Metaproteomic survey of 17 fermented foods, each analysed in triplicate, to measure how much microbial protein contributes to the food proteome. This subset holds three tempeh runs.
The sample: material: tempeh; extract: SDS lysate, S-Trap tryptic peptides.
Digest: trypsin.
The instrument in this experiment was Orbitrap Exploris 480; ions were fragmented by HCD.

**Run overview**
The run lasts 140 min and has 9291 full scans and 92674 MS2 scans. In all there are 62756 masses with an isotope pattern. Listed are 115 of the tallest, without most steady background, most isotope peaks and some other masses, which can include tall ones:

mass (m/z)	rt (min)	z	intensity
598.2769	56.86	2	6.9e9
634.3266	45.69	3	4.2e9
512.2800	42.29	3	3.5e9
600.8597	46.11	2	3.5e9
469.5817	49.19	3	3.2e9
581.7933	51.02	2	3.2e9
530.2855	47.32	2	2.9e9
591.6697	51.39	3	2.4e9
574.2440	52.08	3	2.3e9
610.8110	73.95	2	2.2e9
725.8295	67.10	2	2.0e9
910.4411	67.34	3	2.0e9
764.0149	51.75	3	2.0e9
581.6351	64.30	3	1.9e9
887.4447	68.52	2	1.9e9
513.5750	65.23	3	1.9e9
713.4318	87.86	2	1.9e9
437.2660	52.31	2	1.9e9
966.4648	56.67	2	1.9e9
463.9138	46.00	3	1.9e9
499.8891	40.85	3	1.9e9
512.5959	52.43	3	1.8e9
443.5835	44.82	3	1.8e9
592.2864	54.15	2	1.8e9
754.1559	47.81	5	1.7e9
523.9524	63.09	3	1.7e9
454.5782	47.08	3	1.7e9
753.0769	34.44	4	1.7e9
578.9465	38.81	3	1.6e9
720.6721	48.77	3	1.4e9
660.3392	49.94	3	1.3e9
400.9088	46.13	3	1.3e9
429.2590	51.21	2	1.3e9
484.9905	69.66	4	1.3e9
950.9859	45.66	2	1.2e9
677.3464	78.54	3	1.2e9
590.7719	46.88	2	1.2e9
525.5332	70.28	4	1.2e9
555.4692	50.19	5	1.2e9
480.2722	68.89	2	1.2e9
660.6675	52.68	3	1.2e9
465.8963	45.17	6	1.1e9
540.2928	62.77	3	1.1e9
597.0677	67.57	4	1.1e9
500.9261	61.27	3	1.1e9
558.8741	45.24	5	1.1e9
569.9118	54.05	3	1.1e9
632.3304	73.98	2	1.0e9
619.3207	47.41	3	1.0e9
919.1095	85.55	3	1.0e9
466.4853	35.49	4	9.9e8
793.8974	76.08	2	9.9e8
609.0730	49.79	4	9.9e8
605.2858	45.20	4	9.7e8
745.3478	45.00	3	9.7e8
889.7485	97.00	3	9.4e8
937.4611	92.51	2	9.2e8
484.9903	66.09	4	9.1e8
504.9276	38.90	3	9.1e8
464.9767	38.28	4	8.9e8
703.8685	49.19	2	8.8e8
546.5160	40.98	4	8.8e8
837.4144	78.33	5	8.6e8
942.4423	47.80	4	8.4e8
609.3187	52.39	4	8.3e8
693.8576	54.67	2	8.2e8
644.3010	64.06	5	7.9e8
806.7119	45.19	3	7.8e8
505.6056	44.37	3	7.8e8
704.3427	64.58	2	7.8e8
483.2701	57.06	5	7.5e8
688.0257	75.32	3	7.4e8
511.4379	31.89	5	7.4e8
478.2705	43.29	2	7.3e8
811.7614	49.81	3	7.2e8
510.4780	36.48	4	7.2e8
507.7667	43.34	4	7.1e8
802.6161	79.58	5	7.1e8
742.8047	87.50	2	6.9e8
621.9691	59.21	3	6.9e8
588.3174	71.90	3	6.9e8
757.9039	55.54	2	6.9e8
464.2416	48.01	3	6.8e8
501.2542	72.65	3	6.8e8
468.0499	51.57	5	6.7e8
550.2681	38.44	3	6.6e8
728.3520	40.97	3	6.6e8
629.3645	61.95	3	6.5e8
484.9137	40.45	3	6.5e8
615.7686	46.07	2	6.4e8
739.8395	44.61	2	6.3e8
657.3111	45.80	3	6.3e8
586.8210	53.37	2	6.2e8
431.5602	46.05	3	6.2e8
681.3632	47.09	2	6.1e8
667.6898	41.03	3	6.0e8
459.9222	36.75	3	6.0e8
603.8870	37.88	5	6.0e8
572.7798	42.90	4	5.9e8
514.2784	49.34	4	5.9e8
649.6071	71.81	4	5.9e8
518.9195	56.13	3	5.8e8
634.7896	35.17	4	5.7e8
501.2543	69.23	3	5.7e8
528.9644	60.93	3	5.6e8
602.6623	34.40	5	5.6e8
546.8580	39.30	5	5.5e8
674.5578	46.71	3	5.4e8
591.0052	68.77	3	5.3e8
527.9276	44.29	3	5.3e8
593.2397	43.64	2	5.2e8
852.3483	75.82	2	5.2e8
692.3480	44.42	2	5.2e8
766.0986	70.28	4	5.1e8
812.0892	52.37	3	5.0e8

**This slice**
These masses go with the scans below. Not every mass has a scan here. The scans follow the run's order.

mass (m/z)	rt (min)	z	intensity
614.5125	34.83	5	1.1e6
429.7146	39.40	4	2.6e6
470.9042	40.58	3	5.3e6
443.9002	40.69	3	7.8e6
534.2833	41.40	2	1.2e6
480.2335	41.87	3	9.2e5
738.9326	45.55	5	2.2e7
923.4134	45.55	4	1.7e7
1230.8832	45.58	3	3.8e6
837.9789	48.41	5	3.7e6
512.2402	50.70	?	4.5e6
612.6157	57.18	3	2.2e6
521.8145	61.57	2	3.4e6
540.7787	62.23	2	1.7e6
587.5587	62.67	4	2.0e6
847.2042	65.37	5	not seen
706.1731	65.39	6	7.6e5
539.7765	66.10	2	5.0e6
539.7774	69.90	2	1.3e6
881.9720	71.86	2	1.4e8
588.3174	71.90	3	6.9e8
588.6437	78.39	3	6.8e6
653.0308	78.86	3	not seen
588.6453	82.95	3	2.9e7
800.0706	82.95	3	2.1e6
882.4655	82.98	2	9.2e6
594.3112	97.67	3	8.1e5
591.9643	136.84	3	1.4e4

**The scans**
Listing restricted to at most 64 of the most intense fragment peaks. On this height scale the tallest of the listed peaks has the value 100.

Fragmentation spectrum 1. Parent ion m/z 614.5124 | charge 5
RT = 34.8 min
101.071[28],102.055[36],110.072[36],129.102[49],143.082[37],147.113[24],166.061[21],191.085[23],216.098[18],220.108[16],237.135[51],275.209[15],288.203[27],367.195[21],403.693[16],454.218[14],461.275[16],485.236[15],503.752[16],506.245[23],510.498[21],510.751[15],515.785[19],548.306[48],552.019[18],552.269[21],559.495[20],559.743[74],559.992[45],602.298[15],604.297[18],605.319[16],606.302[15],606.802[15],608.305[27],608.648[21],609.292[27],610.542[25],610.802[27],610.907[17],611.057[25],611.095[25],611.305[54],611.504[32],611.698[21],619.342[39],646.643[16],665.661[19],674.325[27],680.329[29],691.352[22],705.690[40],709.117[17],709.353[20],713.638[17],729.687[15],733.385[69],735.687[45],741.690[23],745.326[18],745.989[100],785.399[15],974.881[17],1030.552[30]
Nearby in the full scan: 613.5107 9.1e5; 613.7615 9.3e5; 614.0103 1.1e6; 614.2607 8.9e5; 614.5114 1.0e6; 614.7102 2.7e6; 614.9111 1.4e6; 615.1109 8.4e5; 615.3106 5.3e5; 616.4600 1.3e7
First choice: VHTTTHETVVTTHNHNQTPSINASGEKK
Reliability: probable, 90%
Assigned peaks:
  147.113 y1 +K
  275.209 y2 +K
  461.275 y4 +GE
  548.306 y5 +S
  619.342 y6 +A
  733.385 y7 +N
  367.195 y7²⁺
  1030.552 y10 +PSI
  515.785 y10²⁺
  237.135 b2 +VH
  403.693 b7²⁺
  454.218 b8²⁺ +T
  503.752 b9²⁺ +V
  646.643 b17³⁺
  680.329 b18³⁺ +T
  741.690 b20³⁺ +PS
  129.102 y1-H2O
  610.907 parent-H2O⁵⁺
  216.098 int ASG
  101.071 immonium Q
  102.055 immonium E
  110.072 immonium H

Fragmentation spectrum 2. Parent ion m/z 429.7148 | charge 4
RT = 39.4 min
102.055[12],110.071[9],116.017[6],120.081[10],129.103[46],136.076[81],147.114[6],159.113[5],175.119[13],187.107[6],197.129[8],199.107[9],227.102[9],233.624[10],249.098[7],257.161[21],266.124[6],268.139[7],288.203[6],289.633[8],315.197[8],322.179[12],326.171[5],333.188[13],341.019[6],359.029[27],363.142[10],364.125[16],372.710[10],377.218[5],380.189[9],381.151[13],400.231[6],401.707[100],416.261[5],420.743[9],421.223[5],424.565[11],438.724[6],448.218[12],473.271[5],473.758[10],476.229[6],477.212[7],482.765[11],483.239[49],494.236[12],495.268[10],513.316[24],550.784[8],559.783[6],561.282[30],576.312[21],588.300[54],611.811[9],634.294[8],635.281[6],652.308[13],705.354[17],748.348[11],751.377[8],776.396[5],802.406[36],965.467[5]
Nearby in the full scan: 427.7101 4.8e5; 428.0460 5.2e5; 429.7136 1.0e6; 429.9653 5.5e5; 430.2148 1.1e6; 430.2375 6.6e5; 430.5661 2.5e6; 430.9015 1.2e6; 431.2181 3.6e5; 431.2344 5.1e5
First choice: QHDITGVYPEKDTGR
Reliability: secure, 99%
Assigned peaks:
  175.119 y1 +R
  333.188 y3 +TG
  448.218 y4 +D
  576.312 y5 +K
  705.354 y6 +E
  802.406 y7 +P
  401.707 y7²⁺
  268.139 y7³⁺
  965.467 y8 +Y
  483.239 y8²⁺
  561.282 y10²⁺ +GV
  611.811 y11²⁺ +T
  266.124 b2 +QH
  381.151 b3 +D
  494.236 b4 +I
  652.308 b6 +TG
  751.377 b7 +V
  249.098 b2-NH3
  363.142 b3-H2O
  364.125 b3-NH3
  476.229 b4-H2O
  477.212 b4-NH3
  289.633 b5-NH3²⁺
  634.294 b6-H2O
  635.281 b6-NH3
  199.107 int PE-CO
  227.102 int PE
  102.055 immonium E
  110.071 immonium H
  136.076 immonium Y

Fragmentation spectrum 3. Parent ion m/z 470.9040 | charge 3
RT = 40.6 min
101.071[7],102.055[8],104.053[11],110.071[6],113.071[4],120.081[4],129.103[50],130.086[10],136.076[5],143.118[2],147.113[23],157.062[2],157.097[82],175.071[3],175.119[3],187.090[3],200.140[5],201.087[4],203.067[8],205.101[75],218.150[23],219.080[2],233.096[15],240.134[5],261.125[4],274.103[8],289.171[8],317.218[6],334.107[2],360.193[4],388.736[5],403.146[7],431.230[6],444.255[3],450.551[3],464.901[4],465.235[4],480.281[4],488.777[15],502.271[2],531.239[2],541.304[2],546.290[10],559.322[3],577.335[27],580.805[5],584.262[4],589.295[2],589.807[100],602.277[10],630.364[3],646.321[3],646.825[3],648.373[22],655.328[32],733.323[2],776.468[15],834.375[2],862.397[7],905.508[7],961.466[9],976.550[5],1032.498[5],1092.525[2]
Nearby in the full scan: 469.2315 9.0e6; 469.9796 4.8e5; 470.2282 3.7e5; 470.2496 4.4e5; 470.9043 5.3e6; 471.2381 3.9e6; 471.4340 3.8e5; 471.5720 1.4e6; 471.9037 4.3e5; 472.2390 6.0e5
First choice: TMSDAEKAPYVAK
Reliability: secure, 99%
Assigned peaks:
  147.113 y1 +K
  218.150 y2 +A
  317.218 y3 +V
  480.281 y4 +Y
  577.335 y5 +P
  289.171 y5²⁺
  648.373 y6 +A
  776.468 y7 +K
  388.736 y7²⁺
  905.508 y8 +E
  976.550 y9 +A
  488.777 y9²⁺
  546.290 y10²⁺ +D
  589.807 y11²⁺ +S
  655.328 y12²⁺ +M
  233.096 b2 +TM
  834.375 b8
  129.103 y1-H2O
  130.086 y1-NH3
  200.140 y2-H2O
  444.255 y8-H2O²⁺
  580.805 y11-H2O²⁺
  646.321 y12-H2O²⁺
  205.101 a2
  464.901 parent-H2O³⁺
  175.071 int SD-CO
  201.087 int AE
  203.067 int SD
  219.080 int MS
  261.125 int PY
  274.103 int SDA
  334.107 int MSD
  360.193 int PYV
  403.146 int SDAE
  431.230 int APYV
  102.055 immonium E
  104.053 immonium M
  136.076 immonium Y
  465.235 parent-H2O³⁺ 13C
  646.825 y12-H2O²⁺ 13C

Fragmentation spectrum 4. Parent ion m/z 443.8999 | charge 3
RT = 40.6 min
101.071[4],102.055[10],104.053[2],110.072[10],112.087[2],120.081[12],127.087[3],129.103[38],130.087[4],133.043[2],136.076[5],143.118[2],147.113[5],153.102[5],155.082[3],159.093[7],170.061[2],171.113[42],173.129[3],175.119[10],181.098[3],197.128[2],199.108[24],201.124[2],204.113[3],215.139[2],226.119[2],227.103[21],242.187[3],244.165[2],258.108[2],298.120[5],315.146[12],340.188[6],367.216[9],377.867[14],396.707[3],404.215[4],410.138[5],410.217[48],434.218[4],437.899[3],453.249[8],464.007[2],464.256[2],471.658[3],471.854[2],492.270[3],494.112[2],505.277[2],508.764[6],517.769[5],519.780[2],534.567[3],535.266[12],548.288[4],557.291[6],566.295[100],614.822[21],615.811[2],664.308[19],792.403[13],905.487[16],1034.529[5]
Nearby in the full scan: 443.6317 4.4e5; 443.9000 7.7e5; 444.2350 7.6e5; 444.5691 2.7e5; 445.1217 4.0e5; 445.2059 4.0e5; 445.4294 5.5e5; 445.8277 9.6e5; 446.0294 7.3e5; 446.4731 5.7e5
First choice: TPPELKETC[+57.0215]VR
Reliability: secure, 99%
Assigned peaks:
  175.119 y1 +R
  434.218 y3 +C[+57.0215]V
  535.266 y4 +T
  664.308 y5 +E
  792.403 y6 +K
  396.707 y6²⁺
  905.487 y7 +L
  453.249 y7²⁺
  1034.529 y8 +E
  517.769 y8²⁺
  566.295 y9²⁺ +P
  377.867 y9³⁺
  614.822 y10²⁺ +P
  410.217 y10³⁺
  199.108 b2 +TP
  508.764 y8-H2O²⁺
  557.291 y9-H2O²⁺
  181.098 b2-H2O
  171.113 a2
  437.899 parent-H2O³⁺
  227.103 int PE
  242.187 int LK
  340.188 int PEL
  102.055 immonium E
  112.087 immonium R-NH3
  133.043 immonium C(cam)

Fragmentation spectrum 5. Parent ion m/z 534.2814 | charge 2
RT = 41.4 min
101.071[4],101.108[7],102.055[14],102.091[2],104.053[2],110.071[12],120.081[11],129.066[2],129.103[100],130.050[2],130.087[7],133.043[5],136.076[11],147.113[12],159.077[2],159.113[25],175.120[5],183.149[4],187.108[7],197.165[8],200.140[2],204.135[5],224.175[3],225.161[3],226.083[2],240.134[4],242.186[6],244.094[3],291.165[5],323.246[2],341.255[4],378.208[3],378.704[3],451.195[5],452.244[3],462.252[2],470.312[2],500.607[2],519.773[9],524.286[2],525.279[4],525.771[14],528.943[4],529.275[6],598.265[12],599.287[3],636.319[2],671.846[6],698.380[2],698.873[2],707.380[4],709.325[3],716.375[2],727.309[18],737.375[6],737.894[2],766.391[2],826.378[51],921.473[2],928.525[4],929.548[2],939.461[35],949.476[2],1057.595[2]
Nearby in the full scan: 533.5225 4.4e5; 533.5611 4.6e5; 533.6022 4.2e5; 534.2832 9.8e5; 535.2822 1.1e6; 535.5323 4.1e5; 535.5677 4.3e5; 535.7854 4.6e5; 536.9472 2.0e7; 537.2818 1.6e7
First choice: KLVEFC[+57.0215]SGK
Reliability: secure, 99%
Assigned peaks:
  147.113 y1 +K
  204.135 y2 +G
  291.165 y3 +S
  451.195 y4 +C[+57.0215]
  598.265 y5 +F
  727.309 y6 +E
  826.378 y7 +V
  939.461 y8 +L
  242.186 b2 +KL
  341.255 b3 +V
  129.103 y1-H2O
  130.087 y1-NH3
  187.108 y2-NH3
  224.175 b2-H2O
  225.161 b2-NH3
  323.246 b3-H2O
  101.108 a1
  525.279 parent-H2O²⁺
  525.771 parent-NH3²⁺
  102.055 immonium E
  120.081 immonium F
  133.043 immonium C(cam)

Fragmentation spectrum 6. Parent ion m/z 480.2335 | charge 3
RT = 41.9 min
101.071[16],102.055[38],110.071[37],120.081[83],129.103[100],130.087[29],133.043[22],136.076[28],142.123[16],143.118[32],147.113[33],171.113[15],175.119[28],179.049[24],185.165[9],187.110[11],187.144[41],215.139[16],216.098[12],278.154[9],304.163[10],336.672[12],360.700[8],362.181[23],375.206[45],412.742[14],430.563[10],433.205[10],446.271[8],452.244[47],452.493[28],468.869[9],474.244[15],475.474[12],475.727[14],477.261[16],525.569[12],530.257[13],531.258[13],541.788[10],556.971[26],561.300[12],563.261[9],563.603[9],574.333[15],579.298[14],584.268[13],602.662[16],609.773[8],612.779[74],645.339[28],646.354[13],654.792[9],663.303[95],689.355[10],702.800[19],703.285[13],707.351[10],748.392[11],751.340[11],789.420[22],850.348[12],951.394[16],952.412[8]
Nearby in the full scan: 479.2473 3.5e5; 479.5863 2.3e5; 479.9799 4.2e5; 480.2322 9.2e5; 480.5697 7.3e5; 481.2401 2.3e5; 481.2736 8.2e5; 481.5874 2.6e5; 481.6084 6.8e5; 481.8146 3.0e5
First choice: ITGGC[+57.0215]DKQGFPMK
Reliability: secure, 99%
Assigned peaks:
  147.113 y1 +K
  278.154 y2 +M
  375.206 y3 +P
  579.298 y5 +GF
  707.351 y6 +Q
  584.268 y10²⁺
  612.779 y11²⁺ +G
  663.303 y12²⁺ +T
  215.139 b2 +IT
  129.103 y1-H2O
  130.087 y1-NH3
  654.792 y12-NH3²⁺
  187.144 a2
  216.098 int TGG
  101.071 immonium Q
  120.081 immonium F
  133.043 immonium C(cam)

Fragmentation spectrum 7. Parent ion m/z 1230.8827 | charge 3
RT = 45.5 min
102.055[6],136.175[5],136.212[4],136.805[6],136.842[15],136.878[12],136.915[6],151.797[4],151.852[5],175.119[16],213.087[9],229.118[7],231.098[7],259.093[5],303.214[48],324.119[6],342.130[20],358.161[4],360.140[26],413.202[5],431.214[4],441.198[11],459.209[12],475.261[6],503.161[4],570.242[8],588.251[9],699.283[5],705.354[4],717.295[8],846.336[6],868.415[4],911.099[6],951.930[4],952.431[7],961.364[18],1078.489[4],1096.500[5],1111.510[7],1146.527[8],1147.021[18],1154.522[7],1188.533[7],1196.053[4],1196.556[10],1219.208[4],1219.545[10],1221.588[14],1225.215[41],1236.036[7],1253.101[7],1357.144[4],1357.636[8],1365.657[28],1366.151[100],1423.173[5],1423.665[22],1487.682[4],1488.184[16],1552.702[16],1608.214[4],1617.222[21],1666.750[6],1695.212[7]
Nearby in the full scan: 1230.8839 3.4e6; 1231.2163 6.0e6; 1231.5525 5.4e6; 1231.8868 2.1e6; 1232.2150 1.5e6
First choice: ETEVEEEDPELVTC[+57.0215]KHQC[+57.0215]QQPQQYTEGDKR
Reliability: secure, 99%
Assigned peaks:
  175.119 y1 +R
  303.214 y2 +K
  475.261 y4 +GD
  705.354 y6 +TE
  868.415 y7 +Y
  1221.588 y10 +PQQ
  951.930 y15²⁺
  1146.527 y18²⁺ +TC[+57.0215]K
  1196.053 y19²⁺ +V
  1487.682 y24²⁺
  231.098 b2 +ET
  360.140 b3 +E
  459.209 b4 +V
  588.251 b5 +E
  717.295 b6 +E
  846.336 b7 +E
  961.364 b8 +D
  1608.214 y26-NH3²⁺
  213.087 b2-H2O
  342.130 b3-H2O
  441.198 b4-H2O
  570.242 b5-H2O
  699.283 b6-H2O
  102.055 a1
  431.214 a4
  1225.215 parent-NH3³⁺
  229.118 int EV
  259.093 int EE
  358.161 int EVE
  503.161 int EEED
  952.431 y15²⁺ 13C
  1147.021 y18²⁺ 13C
  1196.556 y19²⁺ 13C

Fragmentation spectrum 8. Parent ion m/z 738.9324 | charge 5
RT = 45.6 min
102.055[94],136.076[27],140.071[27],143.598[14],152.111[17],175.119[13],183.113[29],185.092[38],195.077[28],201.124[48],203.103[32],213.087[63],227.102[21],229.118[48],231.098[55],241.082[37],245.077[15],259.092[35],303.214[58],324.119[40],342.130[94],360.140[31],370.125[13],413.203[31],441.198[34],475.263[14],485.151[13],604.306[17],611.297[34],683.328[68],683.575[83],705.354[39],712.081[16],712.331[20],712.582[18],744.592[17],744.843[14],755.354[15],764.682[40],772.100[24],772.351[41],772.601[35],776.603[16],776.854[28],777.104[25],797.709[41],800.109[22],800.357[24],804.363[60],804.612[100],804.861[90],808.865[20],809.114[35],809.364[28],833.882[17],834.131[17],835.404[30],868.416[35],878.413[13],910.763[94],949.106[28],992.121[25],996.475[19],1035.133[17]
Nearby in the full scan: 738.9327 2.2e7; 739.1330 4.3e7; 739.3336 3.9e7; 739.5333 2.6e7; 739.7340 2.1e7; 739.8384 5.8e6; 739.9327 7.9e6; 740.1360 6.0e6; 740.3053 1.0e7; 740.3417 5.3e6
Same neutral mass as scan 7, in a different charge state and at about the same time. Shared peaks include scan 7's b2, b3, y1, y2, y4, y6 and y7.
First choice: ETEVEEEDPELVTC[+57.0215]KHQC[+57.0215]QQPQQYTEGDKR
Reliability: secure, 99%
Assigned peaks:
  175.119 y1 +R
  303.214 y2 +K
  152.111 y2²⁺
  475.263 y4 +GD
  604.306 y5 +E
  705.354 y6 +T
  868.416 y7 +Y
  996.475 y8 +Q
  611.297 y10²⁺ +PQ
  764.682 y18³⁺
  797.709 y19³⁺ +V
  835.404 y20³⁺ +L
  878.413 y21³⁺ +E
  910.763 y22³⁺ +P
  949.106 y23³⁺ +D
  992.121 y24³⁺ +E
  1035.133 y25³⁺ +E
  231.098 b2 +ET
  360.140 b3 +E
  143.598 y2-NH3²⁺
  213.087 b2-H2O
  342.130 b3-H2O
  441.198 b4-H2O
  102.055 a1
  203.103 a2
  183.113 int VT-H2O
  201.124 int VT
  227.102 int PE
  229.118 int EV
  241.082 int EE-H2O
  245.077 int ED
  259.092 int EE
  136.076 immonium Y

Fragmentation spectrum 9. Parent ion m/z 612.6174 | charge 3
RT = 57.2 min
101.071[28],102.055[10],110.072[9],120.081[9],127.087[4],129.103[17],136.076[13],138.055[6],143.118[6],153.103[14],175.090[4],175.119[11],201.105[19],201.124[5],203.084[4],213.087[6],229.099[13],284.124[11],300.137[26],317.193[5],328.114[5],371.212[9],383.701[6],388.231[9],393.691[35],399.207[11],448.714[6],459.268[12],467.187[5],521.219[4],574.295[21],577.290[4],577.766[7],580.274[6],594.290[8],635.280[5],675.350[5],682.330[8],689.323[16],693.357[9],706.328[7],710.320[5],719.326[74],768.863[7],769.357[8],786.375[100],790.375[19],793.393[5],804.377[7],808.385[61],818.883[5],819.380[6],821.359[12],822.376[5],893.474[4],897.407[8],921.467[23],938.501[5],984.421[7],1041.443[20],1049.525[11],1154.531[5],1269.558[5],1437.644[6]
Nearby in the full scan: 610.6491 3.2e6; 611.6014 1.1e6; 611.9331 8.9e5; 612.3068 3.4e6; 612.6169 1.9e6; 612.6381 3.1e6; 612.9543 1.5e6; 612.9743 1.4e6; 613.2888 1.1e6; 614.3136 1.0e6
First choice: PMAVPADLGYDENC[+57.0215]KR
Reliability: secure, 99%
Assigned peaks:
  175.119 y1 +R
  577.290 y4 +NC[+57.0215]K
  706.328 y5 +E
  821.359 y6 +D
  984.421 y7 +Y
  1041.443 y8 +G
  521.219 y8²⁺
  1154.531 y9 +L
  577.766 y9²⁺
  1269.558 y10 +D
  635.280 y10²⁺
  1437.644 y12 +PA
  719.326 y12²⁺
  768.863 y13²⁺ +V
  804.377 y14²⁺ +A
  229.099 b2 +PM
  300.137 b3 +A
  399.207 b4 +V
  682.330 b7 +PAD
  710.320 y12-H2O²⁺
  822.376 b15-H2O²⁺
  201.105 a2
  371.212 a4
  284.124 int PAD
  102.055 immonium E
  136.076 immonium Y

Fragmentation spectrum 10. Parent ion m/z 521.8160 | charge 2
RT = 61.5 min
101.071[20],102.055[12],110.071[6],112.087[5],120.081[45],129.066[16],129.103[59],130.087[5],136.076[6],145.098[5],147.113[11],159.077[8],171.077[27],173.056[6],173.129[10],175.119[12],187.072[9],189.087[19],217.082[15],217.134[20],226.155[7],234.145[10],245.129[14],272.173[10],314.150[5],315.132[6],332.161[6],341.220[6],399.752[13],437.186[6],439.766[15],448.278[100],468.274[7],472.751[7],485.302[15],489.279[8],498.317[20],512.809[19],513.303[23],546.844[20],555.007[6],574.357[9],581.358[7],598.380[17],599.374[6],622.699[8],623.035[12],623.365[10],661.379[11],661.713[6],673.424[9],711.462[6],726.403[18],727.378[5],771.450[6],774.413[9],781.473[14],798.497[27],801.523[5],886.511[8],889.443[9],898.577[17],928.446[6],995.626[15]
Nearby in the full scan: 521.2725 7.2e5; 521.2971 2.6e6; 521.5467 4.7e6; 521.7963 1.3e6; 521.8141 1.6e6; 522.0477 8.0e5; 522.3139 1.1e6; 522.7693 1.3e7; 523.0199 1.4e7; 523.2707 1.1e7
First choice: FPSIIGRPR
Reliability: secure, 99%
Assigned peaks:
  175.119 y1 +R
  272.173 y2 +P
  598.380 y5 +IGR
  711.462 y6 +I
  798.497 y7 +S
  399.752 y7²⁺
  448.278 y8²⁺ +P
  245.129 b2 +FP
  332.161 b3 +S
  771.450 b7
  468.274 y4-NH3
  581.358 y5-NH3
  781.473 y7-NH3
  439.766 y8-NH3²⁺
  314.150 b3-H2O
  217.134 a2
  512.809 parent-H2O²⁺
  513.303 parent-NH3²⁺
  112.087 immonium R-NH3
  120.081 immonium F

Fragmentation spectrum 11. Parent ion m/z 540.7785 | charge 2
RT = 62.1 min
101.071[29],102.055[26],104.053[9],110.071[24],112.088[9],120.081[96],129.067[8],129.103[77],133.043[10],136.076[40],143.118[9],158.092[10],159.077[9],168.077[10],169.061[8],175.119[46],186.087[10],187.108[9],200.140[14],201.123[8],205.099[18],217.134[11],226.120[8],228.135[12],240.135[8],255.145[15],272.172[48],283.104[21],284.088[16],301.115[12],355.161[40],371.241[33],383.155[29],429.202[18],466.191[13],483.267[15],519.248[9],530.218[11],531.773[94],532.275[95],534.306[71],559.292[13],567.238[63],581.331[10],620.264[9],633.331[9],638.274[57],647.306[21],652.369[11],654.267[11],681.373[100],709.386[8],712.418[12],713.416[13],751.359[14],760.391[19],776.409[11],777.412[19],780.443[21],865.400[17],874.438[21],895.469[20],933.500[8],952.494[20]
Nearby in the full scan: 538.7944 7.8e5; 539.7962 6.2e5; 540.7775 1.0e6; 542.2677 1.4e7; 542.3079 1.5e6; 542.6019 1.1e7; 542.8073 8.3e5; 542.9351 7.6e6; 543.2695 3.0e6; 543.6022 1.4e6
First choice: QGDVFYVPR
Reliability: favoured, 75%
Assigned peaks:
  175.119 y1 +R
  272.172 y2 +P
  371.241 y3 +V
  534.306 y4 +Y
  681.373 y5 +F
  780.443 y6 +V
  895.469 y7 +D
  952.494 y8 +G
  186.087 b2 +QG
  301.115 b3 +D
  255.145 y2-NH3
  168.077 b2-H2O
  169.061 b2-NH3
  283.104 b3-H2O
  284.088 b3-NH3
  383.155 b4-NH3
  101.071 a1
  158.092 a2
  531.773 parent-H2O²⁺
  112.088 immonium R-NH3
  120.081 immonium F
  136.076 immonium Y
  532.275 parent-H2O²⁺ 13C

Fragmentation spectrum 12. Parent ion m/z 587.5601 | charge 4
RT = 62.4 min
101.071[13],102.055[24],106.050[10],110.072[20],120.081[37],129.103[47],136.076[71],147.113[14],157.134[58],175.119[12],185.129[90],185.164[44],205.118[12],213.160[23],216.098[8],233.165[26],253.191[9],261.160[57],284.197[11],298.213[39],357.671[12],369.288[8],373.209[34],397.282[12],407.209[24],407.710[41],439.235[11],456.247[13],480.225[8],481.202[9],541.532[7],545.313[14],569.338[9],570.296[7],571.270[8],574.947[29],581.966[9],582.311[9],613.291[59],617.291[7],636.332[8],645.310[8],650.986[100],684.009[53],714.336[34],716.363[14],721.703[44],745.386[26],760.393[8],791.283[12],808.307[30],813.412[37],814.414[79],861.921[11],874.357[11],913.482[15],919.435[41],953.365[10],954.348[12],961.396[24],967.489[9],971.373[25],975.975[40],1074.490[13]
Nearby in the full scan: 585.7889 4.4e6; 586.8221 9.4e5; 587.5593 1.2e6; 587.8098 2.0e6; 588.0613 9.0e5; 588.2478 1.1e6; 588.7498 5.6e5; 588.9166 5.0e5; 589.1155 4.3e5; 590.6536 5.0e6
First choice: IALVIDGRGHLQISC[+57.0215]PHMSSR
Reliability: secure, 99%
Assigned peaks:
  175.119 y1 +R
  480.225 y4 +MSS
  714.336 y6 +PH
  357.671 y6²⁺
  961.396 y8 +SC[+57.0215]
  481.202 y8²⁺
  1074.490 y9 +I
  861.921 y15²⁺
  574.947 y15³⁺
  919.435 y16²⁺ +D
  613.291 y16³⁺
  975.975 y17²⁺ +I
  650.986 y17³⁺
  684.009 y18³⁺ +V
  721.703 y19³⁺ +L
  541.532 y19⁴⁺
  745.386 y20³⁺ +A
  185.129 b2 +IA
  298.213 b3 +L
  397.282 b4 +V
  157.134 a2
  369.288 a4
  185.164 int LV-CO
  213.160 int LV
  284.197 int ALV
  101.071 immonium Q
  110.072 immonium H

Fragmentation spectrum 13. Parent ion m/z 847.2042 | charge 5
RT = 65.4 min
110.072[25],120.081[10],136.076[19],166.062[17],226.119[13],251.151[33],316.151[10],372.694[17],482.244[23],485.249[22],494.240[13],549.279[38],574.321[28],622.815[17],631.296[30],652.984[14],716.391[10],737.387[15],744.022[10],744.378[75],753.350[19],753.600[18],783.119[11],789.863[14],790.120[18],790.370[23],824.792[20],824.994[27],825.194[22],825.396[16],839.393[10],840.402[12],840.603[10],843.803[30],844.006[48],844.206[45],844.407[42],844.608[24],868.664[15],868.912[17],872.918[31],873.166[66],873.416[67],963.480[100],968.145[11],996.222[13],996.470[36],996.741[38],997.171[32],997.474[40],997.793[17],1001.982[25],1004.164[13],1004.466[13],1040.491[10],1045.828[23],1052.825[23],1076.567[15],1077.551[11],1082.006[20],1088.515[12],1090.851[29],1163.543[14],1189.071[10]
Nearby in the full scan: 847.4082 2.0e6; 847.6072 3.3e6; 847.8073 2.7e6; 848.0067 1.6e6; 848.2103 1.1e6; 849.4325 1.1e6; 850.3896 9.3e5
First choice: IHDQHLPQQFSTNATHTIC[+57.0215]PSAGSHDQFLPEYPTQTK
Reliability: probable, 90%
Assigned peaks:
  574.321 y5
  737.387 y6 +Y
  963.480 y8 +PE
  482.244 y8²⁺
  1076.567 y9 +L
  1001.982 y18²⁺
  1082.006 y19²⁺ +C[+57.0215]
  1189.071 y21²⁺ +TI
  1045.828 y28³⁺
  1088.515 y29³⁺ +Q
  1163.543 y31³⁺ +PQ
  251.151 b2 +IH
  494.240 b4 +DQ
  631.296 b5 +H
  316.151 b5²⁺
  744.378 b6 +L
  372.694 b6²⁺
  485.249 b8²⁺ +PQ
  549.279 b9²⁺ +Q
  622.815 b10²⁺ +F
  652.984 b17³⁺
  744.022 b19³⁺ +IC[+57.0215]
  1052.825 b28³⁺
  716.391 a6
  843.803 parent-NH3⁵⁺
  226.119 int PQ
  110.072 immonium H
  120.081 immonium F
  136.076 immonium Y
  844.006 parent-NH3⁵⁺ 13C
  844.206 parent-NH3⁵⁺ 13C2
  844.407 parent-NH3⁵⁺ 13C3

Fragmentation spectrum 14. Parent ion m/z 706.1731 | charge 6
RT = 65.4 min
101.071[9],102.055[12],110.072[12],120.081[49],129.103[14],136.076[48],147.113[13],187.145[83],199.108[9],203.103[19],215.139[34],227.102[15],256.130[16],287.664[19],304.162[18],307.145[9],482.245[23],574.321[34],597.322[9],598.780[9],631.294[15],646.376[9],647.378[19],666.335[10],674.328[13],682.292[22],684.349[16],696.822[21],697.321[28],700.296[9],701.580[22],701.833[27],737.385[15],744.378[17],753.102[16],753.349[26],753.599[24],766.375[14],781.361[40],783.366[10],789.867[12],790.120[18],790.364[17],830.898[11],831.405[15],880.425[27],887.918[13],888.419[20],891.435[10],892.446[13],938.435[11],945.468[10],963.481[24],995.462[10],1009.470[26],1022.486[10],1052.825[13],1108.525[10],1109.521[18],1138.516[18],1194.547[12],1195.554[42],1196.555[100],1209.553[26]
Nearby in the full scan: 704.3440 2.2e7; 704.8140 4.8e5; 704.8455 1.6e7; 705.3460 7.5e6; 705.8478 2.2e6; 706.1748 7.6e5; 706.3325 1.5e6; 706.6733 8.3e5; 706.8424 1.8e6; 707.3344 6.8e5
The same neutral mass as scan 13, in a different charge state and at about the same time. Shared peaks include scan 13's b5, b6, b28³⁺, y5, y6, y8 and y8²⁺.
First choice: IHDQHLPQQFSTNATHTIC[+57.0215]PSAGSHDQFLPEYPTQTK
Reliability: probable, 90%
Assigned peaks:
  147.113 y1 +K
  574.321 y5
  287.664 y5²⁺
  737.385 y6 +Y
  963.481 y8 +PE
  482.245 y8²⁺
  631.294 b5
  744.378 b6 +L
  666.335 b11²⁺
  1052.825 b28³⁺
  129.103 y1-H2O
  945.468 y8-H2O
  307.145 b5-H2O²⁺
  256.130 int PSA
  101.071 immonium Q
  102.055 immonium E
  110.072 immonium H
  120.081 immonium F
  136.076 immonium Y

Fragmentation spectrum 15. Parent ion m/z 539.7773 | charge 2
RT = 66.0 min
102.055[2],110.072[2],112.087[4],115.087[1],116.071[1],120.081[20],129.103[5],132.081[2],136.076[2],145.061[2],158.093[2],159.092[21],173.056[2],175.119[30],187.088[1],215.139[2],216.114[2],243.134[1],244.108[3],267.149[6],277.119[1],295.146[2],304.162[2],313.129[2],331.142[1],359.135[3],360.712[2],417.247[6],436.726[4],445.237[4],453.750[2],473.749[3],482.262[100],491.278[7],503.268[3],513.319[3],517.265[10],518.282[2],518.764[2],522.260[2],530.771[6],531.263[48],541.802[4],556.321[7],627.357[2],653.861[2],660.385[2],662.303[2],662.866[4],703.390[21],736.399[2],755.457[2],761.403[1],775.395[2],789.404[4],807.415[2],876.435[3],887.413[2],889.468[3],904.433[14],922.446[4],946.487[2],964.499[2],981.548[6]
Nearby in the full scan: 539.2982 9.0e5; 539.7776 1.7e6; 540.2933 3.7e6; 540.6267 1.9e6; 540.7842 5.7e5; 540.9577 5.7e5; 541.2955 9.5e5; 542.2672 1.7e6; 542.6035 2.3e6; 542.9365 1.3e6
First choice: DGWFRIER
Reliability: uncertain, 50%
Next best: DGWFRLER [uncertain, 50%]
Assigned peaks under the best match:
  175.119 y1 +R
  304.162 y2 +E
  417.247 y3 +I
  360.712 y5²⁺ +FR
  453.750 y6²⁺ +W
  482.262 y7²⁺ +G
  173.056 b2 +DG
  359.135 b3 +W
  662.303 b5 +FR
  775.395 b6 +I
  904.433 b7 +E
  158.093 y1-NH3
  556.321 y4-NH3
  703.390 y5-NH3
  889.468 y6-NH3
  445.237 y6-NH3²⁺
  946.487 y7-NH3
  473.749 y7-NH3²⁺
  887.413 b7-NH3
  145.061 a2
  331.142 a3
  876.435 a7
  530.771 parent-H2O²⁺
  531.263 parent-NH3²⁺
  215.139 int IE-CO
  216.114 int GW-CO
  243.134 int IE
  244.108 int GW
  102.055 immonium E
  112.087 immonium R-NH3
  120.081 immonium F
  159.092 immonium W

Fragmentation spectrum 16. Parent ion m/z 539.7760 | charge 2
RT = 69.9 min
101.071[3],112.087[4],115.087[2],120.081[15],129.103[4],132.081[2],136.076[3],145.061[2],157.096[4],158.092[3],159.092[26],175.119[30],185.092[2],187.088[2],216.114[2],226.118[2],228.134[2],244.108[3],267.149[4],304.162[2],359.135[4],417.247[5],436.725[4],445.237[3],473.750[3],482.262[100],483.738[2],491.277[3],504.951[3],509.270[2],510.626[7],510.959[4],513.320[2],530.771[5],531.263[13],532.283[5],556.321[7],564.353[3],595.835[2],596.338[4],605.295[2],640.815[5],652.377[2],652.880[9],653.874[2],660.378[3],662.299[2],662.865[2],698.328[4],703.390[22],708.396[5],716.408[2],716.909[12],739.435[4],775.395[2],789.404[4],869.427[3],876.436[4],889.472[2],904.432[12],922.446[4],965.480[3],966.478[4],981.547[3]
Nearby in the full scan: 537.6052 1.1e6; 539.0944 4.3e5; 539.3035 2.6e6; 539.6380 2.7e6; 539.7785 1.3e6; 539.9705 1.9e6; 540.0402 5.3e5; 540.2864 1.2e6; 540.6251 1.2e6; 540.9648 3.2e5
First choice: DGWFRIER
Reliability: uncertain, 50%
Next best: DGWFRLER [uncertain, 50%]
Assigned peaks under the best match:
  175.119 y1 +R
  304.162 y2 +E
  417.247 y3 +I
  482.262 y7²⁺
  359.135 b3 +DGW
  662.299 b5 +FR
  775.395 b6 +I
  904.432 b7 +E
  158.092 y1-NH3
  556.321 y4-NH3
  703.390 y5-NH3
  889.472 y6-NH3
  445.237 y6-NH3²⁺
  473.750 y7-NH3²⁺
  145.061 a2
  876.436 a7
  530.771 parent-H2O²⁺
  531.263 parent-NH3²⁺
  216.114 int GW-CO
  244.108 int GW
  112.087 immonium R-NH3
  120.081 immonium F
  159.092 immonium W

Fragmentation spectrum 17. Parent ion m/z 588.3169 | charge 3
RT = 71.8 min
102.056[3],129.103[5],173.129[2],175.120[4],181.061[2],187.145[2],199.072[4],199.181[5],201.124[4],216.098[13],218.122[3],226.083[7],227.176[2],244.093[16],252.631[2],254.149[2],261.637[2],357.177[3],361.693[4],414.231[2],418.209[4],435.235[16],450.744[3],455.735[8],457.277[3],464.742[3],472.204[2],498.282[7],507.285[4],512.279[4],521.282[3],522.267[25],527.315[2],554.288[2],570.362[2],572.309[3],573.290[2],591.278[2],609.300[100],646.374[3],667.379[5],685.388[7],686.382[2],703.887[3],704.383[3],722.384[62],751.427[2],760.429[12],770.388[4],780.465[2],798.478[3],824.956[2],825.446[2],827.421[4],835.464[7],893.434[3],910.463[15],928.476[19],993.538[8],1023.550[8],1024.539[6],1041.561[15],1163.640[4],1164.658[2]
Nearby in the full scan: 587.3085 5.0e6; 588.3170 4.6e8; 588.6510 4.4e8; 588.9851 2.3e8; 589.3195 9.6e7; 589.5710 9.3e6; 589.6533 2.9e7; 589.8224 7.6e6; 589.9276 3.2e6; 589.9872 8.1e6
First choice: NELDKGIGTIISSPYR
Reliability: secure, 99%
Assigned peaks:
  175.120 y1 +R
  435.235 y3 +PY
  218.122 y3²⁺
  522.267 y4 +S
  261.637 y4²⁺
  609.300 y5 +S
  722.384 y6 +I
  361.693 y6²⁺
  835.464 y7 +I
  993.538 y9 +GT
  1163.640 y11 +GI
  646.374 y12²⁺ +K
  703.887 y13²⁺ +D
  760.429 y14²⁺ +L
  507.285 y14³⁺
  824.956 y15²⁺ +E
  244.093 b2 +NE
  357.177 b3 +L
  472.204 b4 +D
  827.421 b8
  928.476 b9 +T
  464.742 b9²⁺
  1041.561 b10 +I
  521.282 b10²⁺
  418.209 y3-NH3
  252.631 y4-H2O²⁺
  751.427 y14-H2O²⁺
  226.083 b2-H2O
  910.463 b9-H2O
  455.735 b9-H2O²⁺
  1023.550 b10-H2O
  1024.539 b10-NH3
  512.279 b10-H2O²⁺
  216.098 a2
  173.129 int IS-CO
  199.181 int II-CO
  201.124 int IS
  227.176 int II
  102.056 immonium E
  704.383 y13²⁺ 13C

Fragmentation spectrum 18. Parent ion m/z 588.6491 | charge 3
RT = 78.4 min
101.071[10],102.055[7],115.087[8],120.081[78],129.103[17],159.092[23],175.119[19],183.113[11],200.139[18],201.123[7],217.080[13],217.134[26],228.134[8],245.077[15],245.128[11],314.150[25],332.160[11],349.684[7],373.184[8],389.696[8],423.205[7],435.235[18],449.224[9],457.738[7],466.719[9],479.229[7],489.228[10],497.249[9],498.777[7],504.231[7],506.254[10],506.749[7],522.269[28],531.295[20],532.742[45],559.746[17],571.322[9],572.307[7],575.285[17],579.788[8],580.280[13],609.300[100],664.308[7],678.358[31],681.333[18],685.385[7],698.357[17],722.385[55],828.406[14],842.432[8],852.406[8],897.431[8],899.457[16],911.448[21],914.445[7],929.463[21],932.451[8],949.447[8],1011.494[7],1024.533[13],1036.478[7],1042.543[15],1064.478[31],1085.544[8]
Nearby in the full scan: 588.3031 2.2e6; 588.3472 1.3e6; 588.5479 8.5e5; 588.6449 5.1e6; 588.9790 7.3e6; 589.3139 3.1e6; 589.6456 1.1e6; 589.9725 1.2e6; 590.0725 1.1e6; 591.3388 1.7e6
Compared with scan 17, this peptide measures about 1.00 Da heavier. Shared peaks include that scan's y1, y3, y4, y5 and y6. Moved by the same mass: that scan's b8 to 828.406, b9 to 929.463, b10 to 1042.543.
First choice: N[+0.9840]ELDKGIGTIISSPYR
Reliability: secure, 99%
Assigned peaks:
  175.119 y1 +R
  435.235 y3 +PY
  522.269 y4 +S
  609.300 y5 +S
  722.385 y6 +I
  245.077 b2 +N[+0.9840]E
  828.406 b8
  929.463 b9 +T
  1042.543 b10 +I
  911.448 b9-H2O
  1024.533 b10-H2O
  217.080 a2
  228.134 int GIG
  102.055 immonium E

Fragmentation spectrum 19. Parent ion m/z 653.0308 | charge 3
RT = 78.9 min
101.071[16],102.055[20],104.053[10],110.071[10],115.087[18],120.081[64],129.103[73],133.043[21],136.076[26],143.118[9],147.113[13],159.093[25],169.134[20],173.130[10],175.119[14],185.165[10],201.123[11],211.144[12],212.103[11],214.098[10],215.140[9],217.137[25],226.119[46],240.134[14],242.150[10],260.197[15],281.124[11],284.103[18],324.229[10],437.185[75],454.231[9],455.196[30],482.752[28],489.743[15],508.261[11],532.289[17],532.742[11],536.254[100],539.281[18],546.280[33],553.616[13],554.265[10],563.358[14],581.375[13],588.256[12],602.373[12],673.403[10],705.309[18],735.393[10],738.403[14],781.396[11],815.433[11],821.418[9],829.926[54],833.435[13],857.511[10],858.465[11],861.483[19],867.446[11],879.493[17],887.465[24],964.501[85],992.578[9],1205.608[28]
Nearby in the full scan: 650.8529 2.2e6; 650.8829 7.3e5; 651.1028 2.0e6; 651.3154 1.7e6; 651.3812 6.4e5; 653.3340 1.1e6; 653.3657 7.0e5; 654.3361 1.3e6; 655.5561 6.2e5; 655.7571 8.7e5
First choice: EKPIIPNSLPETVYDIK with an M+1 precursor
Reliability: probable, 90%
Assigned peaks:
  147.113 y1 +K
  260.197 y2 +I
  738.403 y6
  867.446 y7 +E
  964.501 y8 +P
  482.752 y8²⁺
  879.493 b8
  992.578 b9 +L
  129.103 y1-H2O
  240.134 b2-H2O
  563.358 b5-H2O
  861.483 b8-H2O
  102.055 a1
  324.229 int PII
  705.309 int PETVYD
  136.076 immonium Y

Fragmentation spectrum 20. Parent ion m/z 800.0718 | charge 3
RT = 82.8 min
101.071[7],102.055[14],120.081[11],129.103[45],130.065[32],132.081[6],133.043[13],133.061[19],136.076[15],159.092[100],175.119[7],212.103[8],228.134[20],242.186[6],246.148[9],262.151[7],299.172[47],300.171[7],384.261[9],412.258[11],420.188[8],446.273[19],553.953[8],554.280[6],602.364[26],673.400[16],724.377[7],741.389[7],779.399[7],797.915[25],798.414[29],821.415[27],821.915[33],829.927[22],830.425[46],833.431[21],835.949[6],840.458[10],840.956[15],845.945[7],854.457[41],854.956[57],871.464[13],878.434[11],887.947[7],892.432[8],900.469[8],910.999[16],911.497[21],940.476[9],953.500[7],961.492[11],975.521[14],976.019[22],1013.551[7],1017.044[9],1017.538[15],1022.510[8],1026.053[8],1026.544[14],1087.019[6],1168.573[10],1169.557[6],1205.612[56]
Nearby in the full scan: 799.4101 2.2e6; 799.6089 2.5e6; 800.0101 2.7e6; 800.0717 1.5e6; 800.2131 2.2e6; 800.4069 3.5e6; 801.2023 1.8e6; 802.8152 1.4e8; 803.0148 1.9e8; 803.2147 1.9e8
First choice: KLDLTAEELSEEKALAYSC[+57.0215]LN with an M+1 precursor
Reliability: probable, 90%
Assigned peaks:
  133.061 y1 +N
  246.148 y2 +L
  1168.573 y10
  242.186 b2 +KL
  900.469 b8
  1013.551 b9 +L
  779.399 b14²⁺
  835.949 b15²⁺ +L
  871.464 b16²⁺ +A
  228.134 y2-H2O
  102.055 immonium E
  133.043 immonium C(cam)
  136.076 immonium Y

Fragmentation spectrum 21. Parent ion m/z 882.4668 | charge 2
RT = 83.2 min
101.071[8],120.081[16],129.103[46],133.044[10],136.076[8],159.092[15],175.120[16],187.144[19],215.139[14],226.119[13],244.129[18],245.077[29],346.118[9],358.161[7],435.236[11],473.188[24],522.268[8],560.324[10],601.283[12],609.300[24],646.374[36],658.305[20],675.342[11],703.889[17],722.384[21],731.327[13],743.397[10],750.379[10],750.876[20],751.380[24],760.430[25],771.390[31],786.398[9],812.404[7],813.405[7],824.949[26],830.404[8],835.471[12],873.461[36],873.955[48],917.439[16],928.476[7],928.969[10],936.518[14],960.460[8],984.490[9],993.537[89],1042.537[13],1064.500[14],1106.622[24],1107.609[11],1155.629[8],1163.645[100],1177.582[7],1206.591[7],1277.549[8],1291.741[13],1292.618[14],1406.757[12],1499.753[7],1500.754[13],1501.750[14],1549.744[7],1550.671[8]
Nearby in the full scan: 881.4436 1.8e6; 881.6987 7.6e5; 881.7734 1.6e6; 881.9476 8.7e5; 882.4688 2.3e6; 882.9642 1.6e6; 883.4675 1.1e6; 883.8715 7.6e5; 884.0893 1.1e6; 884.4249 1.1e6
The same neutral mass as scan 18, at another charge, but 5 min later. Shared peaks include scan 18's b2, b10, y1, y3, y4, y5 and y6.
First choice: N[+0.9840]ELDKGIGTIISSPYR
Reliability: secure, 99%
Assigned peaks:
  175.120 y1 +R
  435.236 y3 +PY
  522.268 y4 +S
  609.300 y5 +S
  722.384 y6 +I
  835.471 y7 +I
  936.518 y8 +T
  993.537 y9 +G
  1106.622 y10 +I
  1163.645 y11 +G
  1291.741 y12 +K
  646.374 y12²⁺
  1406.757 y13 +D
  703.889 y13²⁺
  760.430 y14²⁺ +L
  824.949 y15²⁺ +E
  245.077 b2 +N[+0.9840]E
  358.161 b3 +L
  473.188 b4 +D
  601.283 b5 +K
  658.305 b6 +G
  771.390 b7 +I
  1042.537 b10 +GTI
  1155.629 b11 +I
  786.398 b15-H2O²⁺
  743.397 a7
  873.461 parent-H2O²⁺
  873.955 parent-NH3²⁺
  187.144 int TI-CO
  215.139 int TI
  244.129 int DK
  136.076 immonium Y

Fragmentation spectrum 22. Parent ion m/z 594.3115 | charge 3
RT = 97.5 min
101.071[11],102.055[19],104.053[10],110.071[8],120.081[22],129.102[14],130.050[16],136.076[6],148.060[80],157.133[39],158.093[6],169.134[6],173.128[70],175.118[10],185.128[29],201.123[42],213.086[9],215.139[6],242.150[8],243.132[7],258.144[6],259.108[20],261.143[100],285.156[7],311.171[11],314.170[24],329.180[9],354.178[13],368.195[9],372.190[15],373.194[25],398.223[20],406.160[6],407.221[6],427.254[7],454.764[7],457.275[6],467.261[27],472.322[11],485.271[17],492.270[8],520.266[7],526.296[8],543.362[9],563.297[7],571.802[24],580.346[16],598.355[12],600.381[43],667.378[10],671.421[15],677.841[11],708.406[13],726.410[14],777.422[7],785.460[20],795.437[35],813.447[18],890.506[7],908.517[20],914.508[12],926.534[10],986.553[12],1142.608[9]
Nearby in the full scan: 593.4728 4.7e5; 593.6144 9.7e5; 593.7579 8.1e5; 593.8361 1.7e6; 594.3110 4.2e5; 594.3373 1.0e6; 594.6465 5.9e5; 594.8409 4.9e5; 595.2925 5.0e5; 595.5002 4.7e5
First choice: AIELPDPMENAGAALIR
Reliability: secure, 99%
Assigned peaks:
  175.118 y1 +R
  472.322 y4 +ALI
  543.362 y5 +A
  600.381 y6 +G
  671.421 y7 +A
  785.460 y8 +N
  914.508 y9 +E
  571.802 y11²⁺ +PM
  677.841 y13²⁺ +PD
  185.128 b2 +AI
  314.170 b3 +E
  427.254 b4 +L
  158.093 y1-NH3
  157.133 a2
  102.055 immonium E
  104.053 immonium M
Probably mixed in: TVGAGVIQSIIE (2+, m/z 593.84): y1 148.060, b2 201.123, b3 258.144, y2 261.143, b4 329.180, b6 485.271, b7 598.355, b8 726.410, b9 813.447, b10 926.534, y10 986.553

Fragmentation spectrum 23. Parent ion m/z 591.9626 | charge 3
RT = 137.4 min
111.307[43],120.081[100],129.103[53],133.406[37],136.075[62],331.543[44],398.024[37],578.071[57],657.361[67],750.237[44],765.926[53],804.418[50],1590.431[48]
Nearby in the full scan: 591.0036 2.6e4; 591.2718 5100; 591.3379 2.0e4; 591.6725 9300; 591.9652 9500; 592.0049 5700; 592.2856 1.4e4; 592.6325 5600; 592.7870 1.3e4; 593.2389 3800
First choice: KEDYISSFREEKSR
Reliability: uncertain, 60%
Assigned peaks:
  804.418 y6
  120.081 immonium F
  136.075 immonium Y

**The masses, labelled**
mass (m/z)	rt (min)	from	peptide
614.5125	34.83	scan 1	VHTTTHETVVTTHNHNQTPSINASGEKK
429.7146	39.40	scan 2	QHDITGVYPEKDTGR
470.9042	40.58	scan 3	TMSDAEKAPYVAK
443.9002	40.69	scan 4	TPPELKETC[+57.0215]VR
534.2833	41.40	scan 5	KLVEFC[+57.0215]SGK
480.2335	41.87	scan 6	ITGGC[+57.0215]DKQGFPMK
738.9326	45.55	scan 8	ETEVEEEDPELVTC[+57.0215]KHQC[+57.0215]QQPQQYTEGDKR
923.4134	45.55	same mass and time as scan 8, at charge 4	ETEVEEEDPELVTC[+57.0215]KHQC[+57.0215]QQPQQYTEGDKR
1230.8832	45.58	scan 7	ETEVEEEDPELVTC[+57.0215]KHQC[+57.0215]QQPQQYTEGDKR
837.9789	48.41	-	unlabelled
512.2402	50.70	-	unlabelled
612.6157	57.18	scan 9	PMAVPADLGYDENC[+57.0215]KR
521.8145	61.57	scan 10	FPSIIGRPR
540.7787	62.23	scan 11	QGDVFYVPR (uncertain)
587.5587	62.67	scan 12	IALVIDGRGHLQISC[+57.0215]PHMSSR
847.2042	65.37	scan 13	IHDQHLPQQFSTNATHTIC[+57.0215]PSAGSHDQFLPEYPTQTK
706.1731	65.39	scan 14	IHDQHLPQQFSTNATHTIC[+57.0215]PSAGSHDQFLPEYPTQTK
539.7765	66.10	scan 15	DGWFRIER (I or L uncertain)
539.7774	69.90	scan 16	DGWFRIER (I or L uncertain)
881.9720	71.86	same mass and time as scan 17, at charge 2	NELDKGIGTIISSPYR
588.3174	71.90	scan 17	NELDKGIGTIISSPYR
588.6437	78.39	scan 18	N[+0.9840]ELDKGIGTIISSPYR
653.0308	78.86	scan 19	EKPIIPNSLPETVYDIK with an M+1 precursor
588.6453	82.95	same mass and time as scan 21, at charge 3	N[+0.9840]ELDKGIGTIISSPYR
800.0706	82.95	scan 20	KLDLTAEELSEEKALAYSC[+57.0215]LN with an M+1 precursor
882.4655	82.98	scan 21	N[+0.9840]ELDKGIGTIISSPYR
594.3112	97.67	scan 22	AIELPDPMENAGAALIR
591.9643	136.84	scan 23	KEDYISSFREEKSR (uncertain)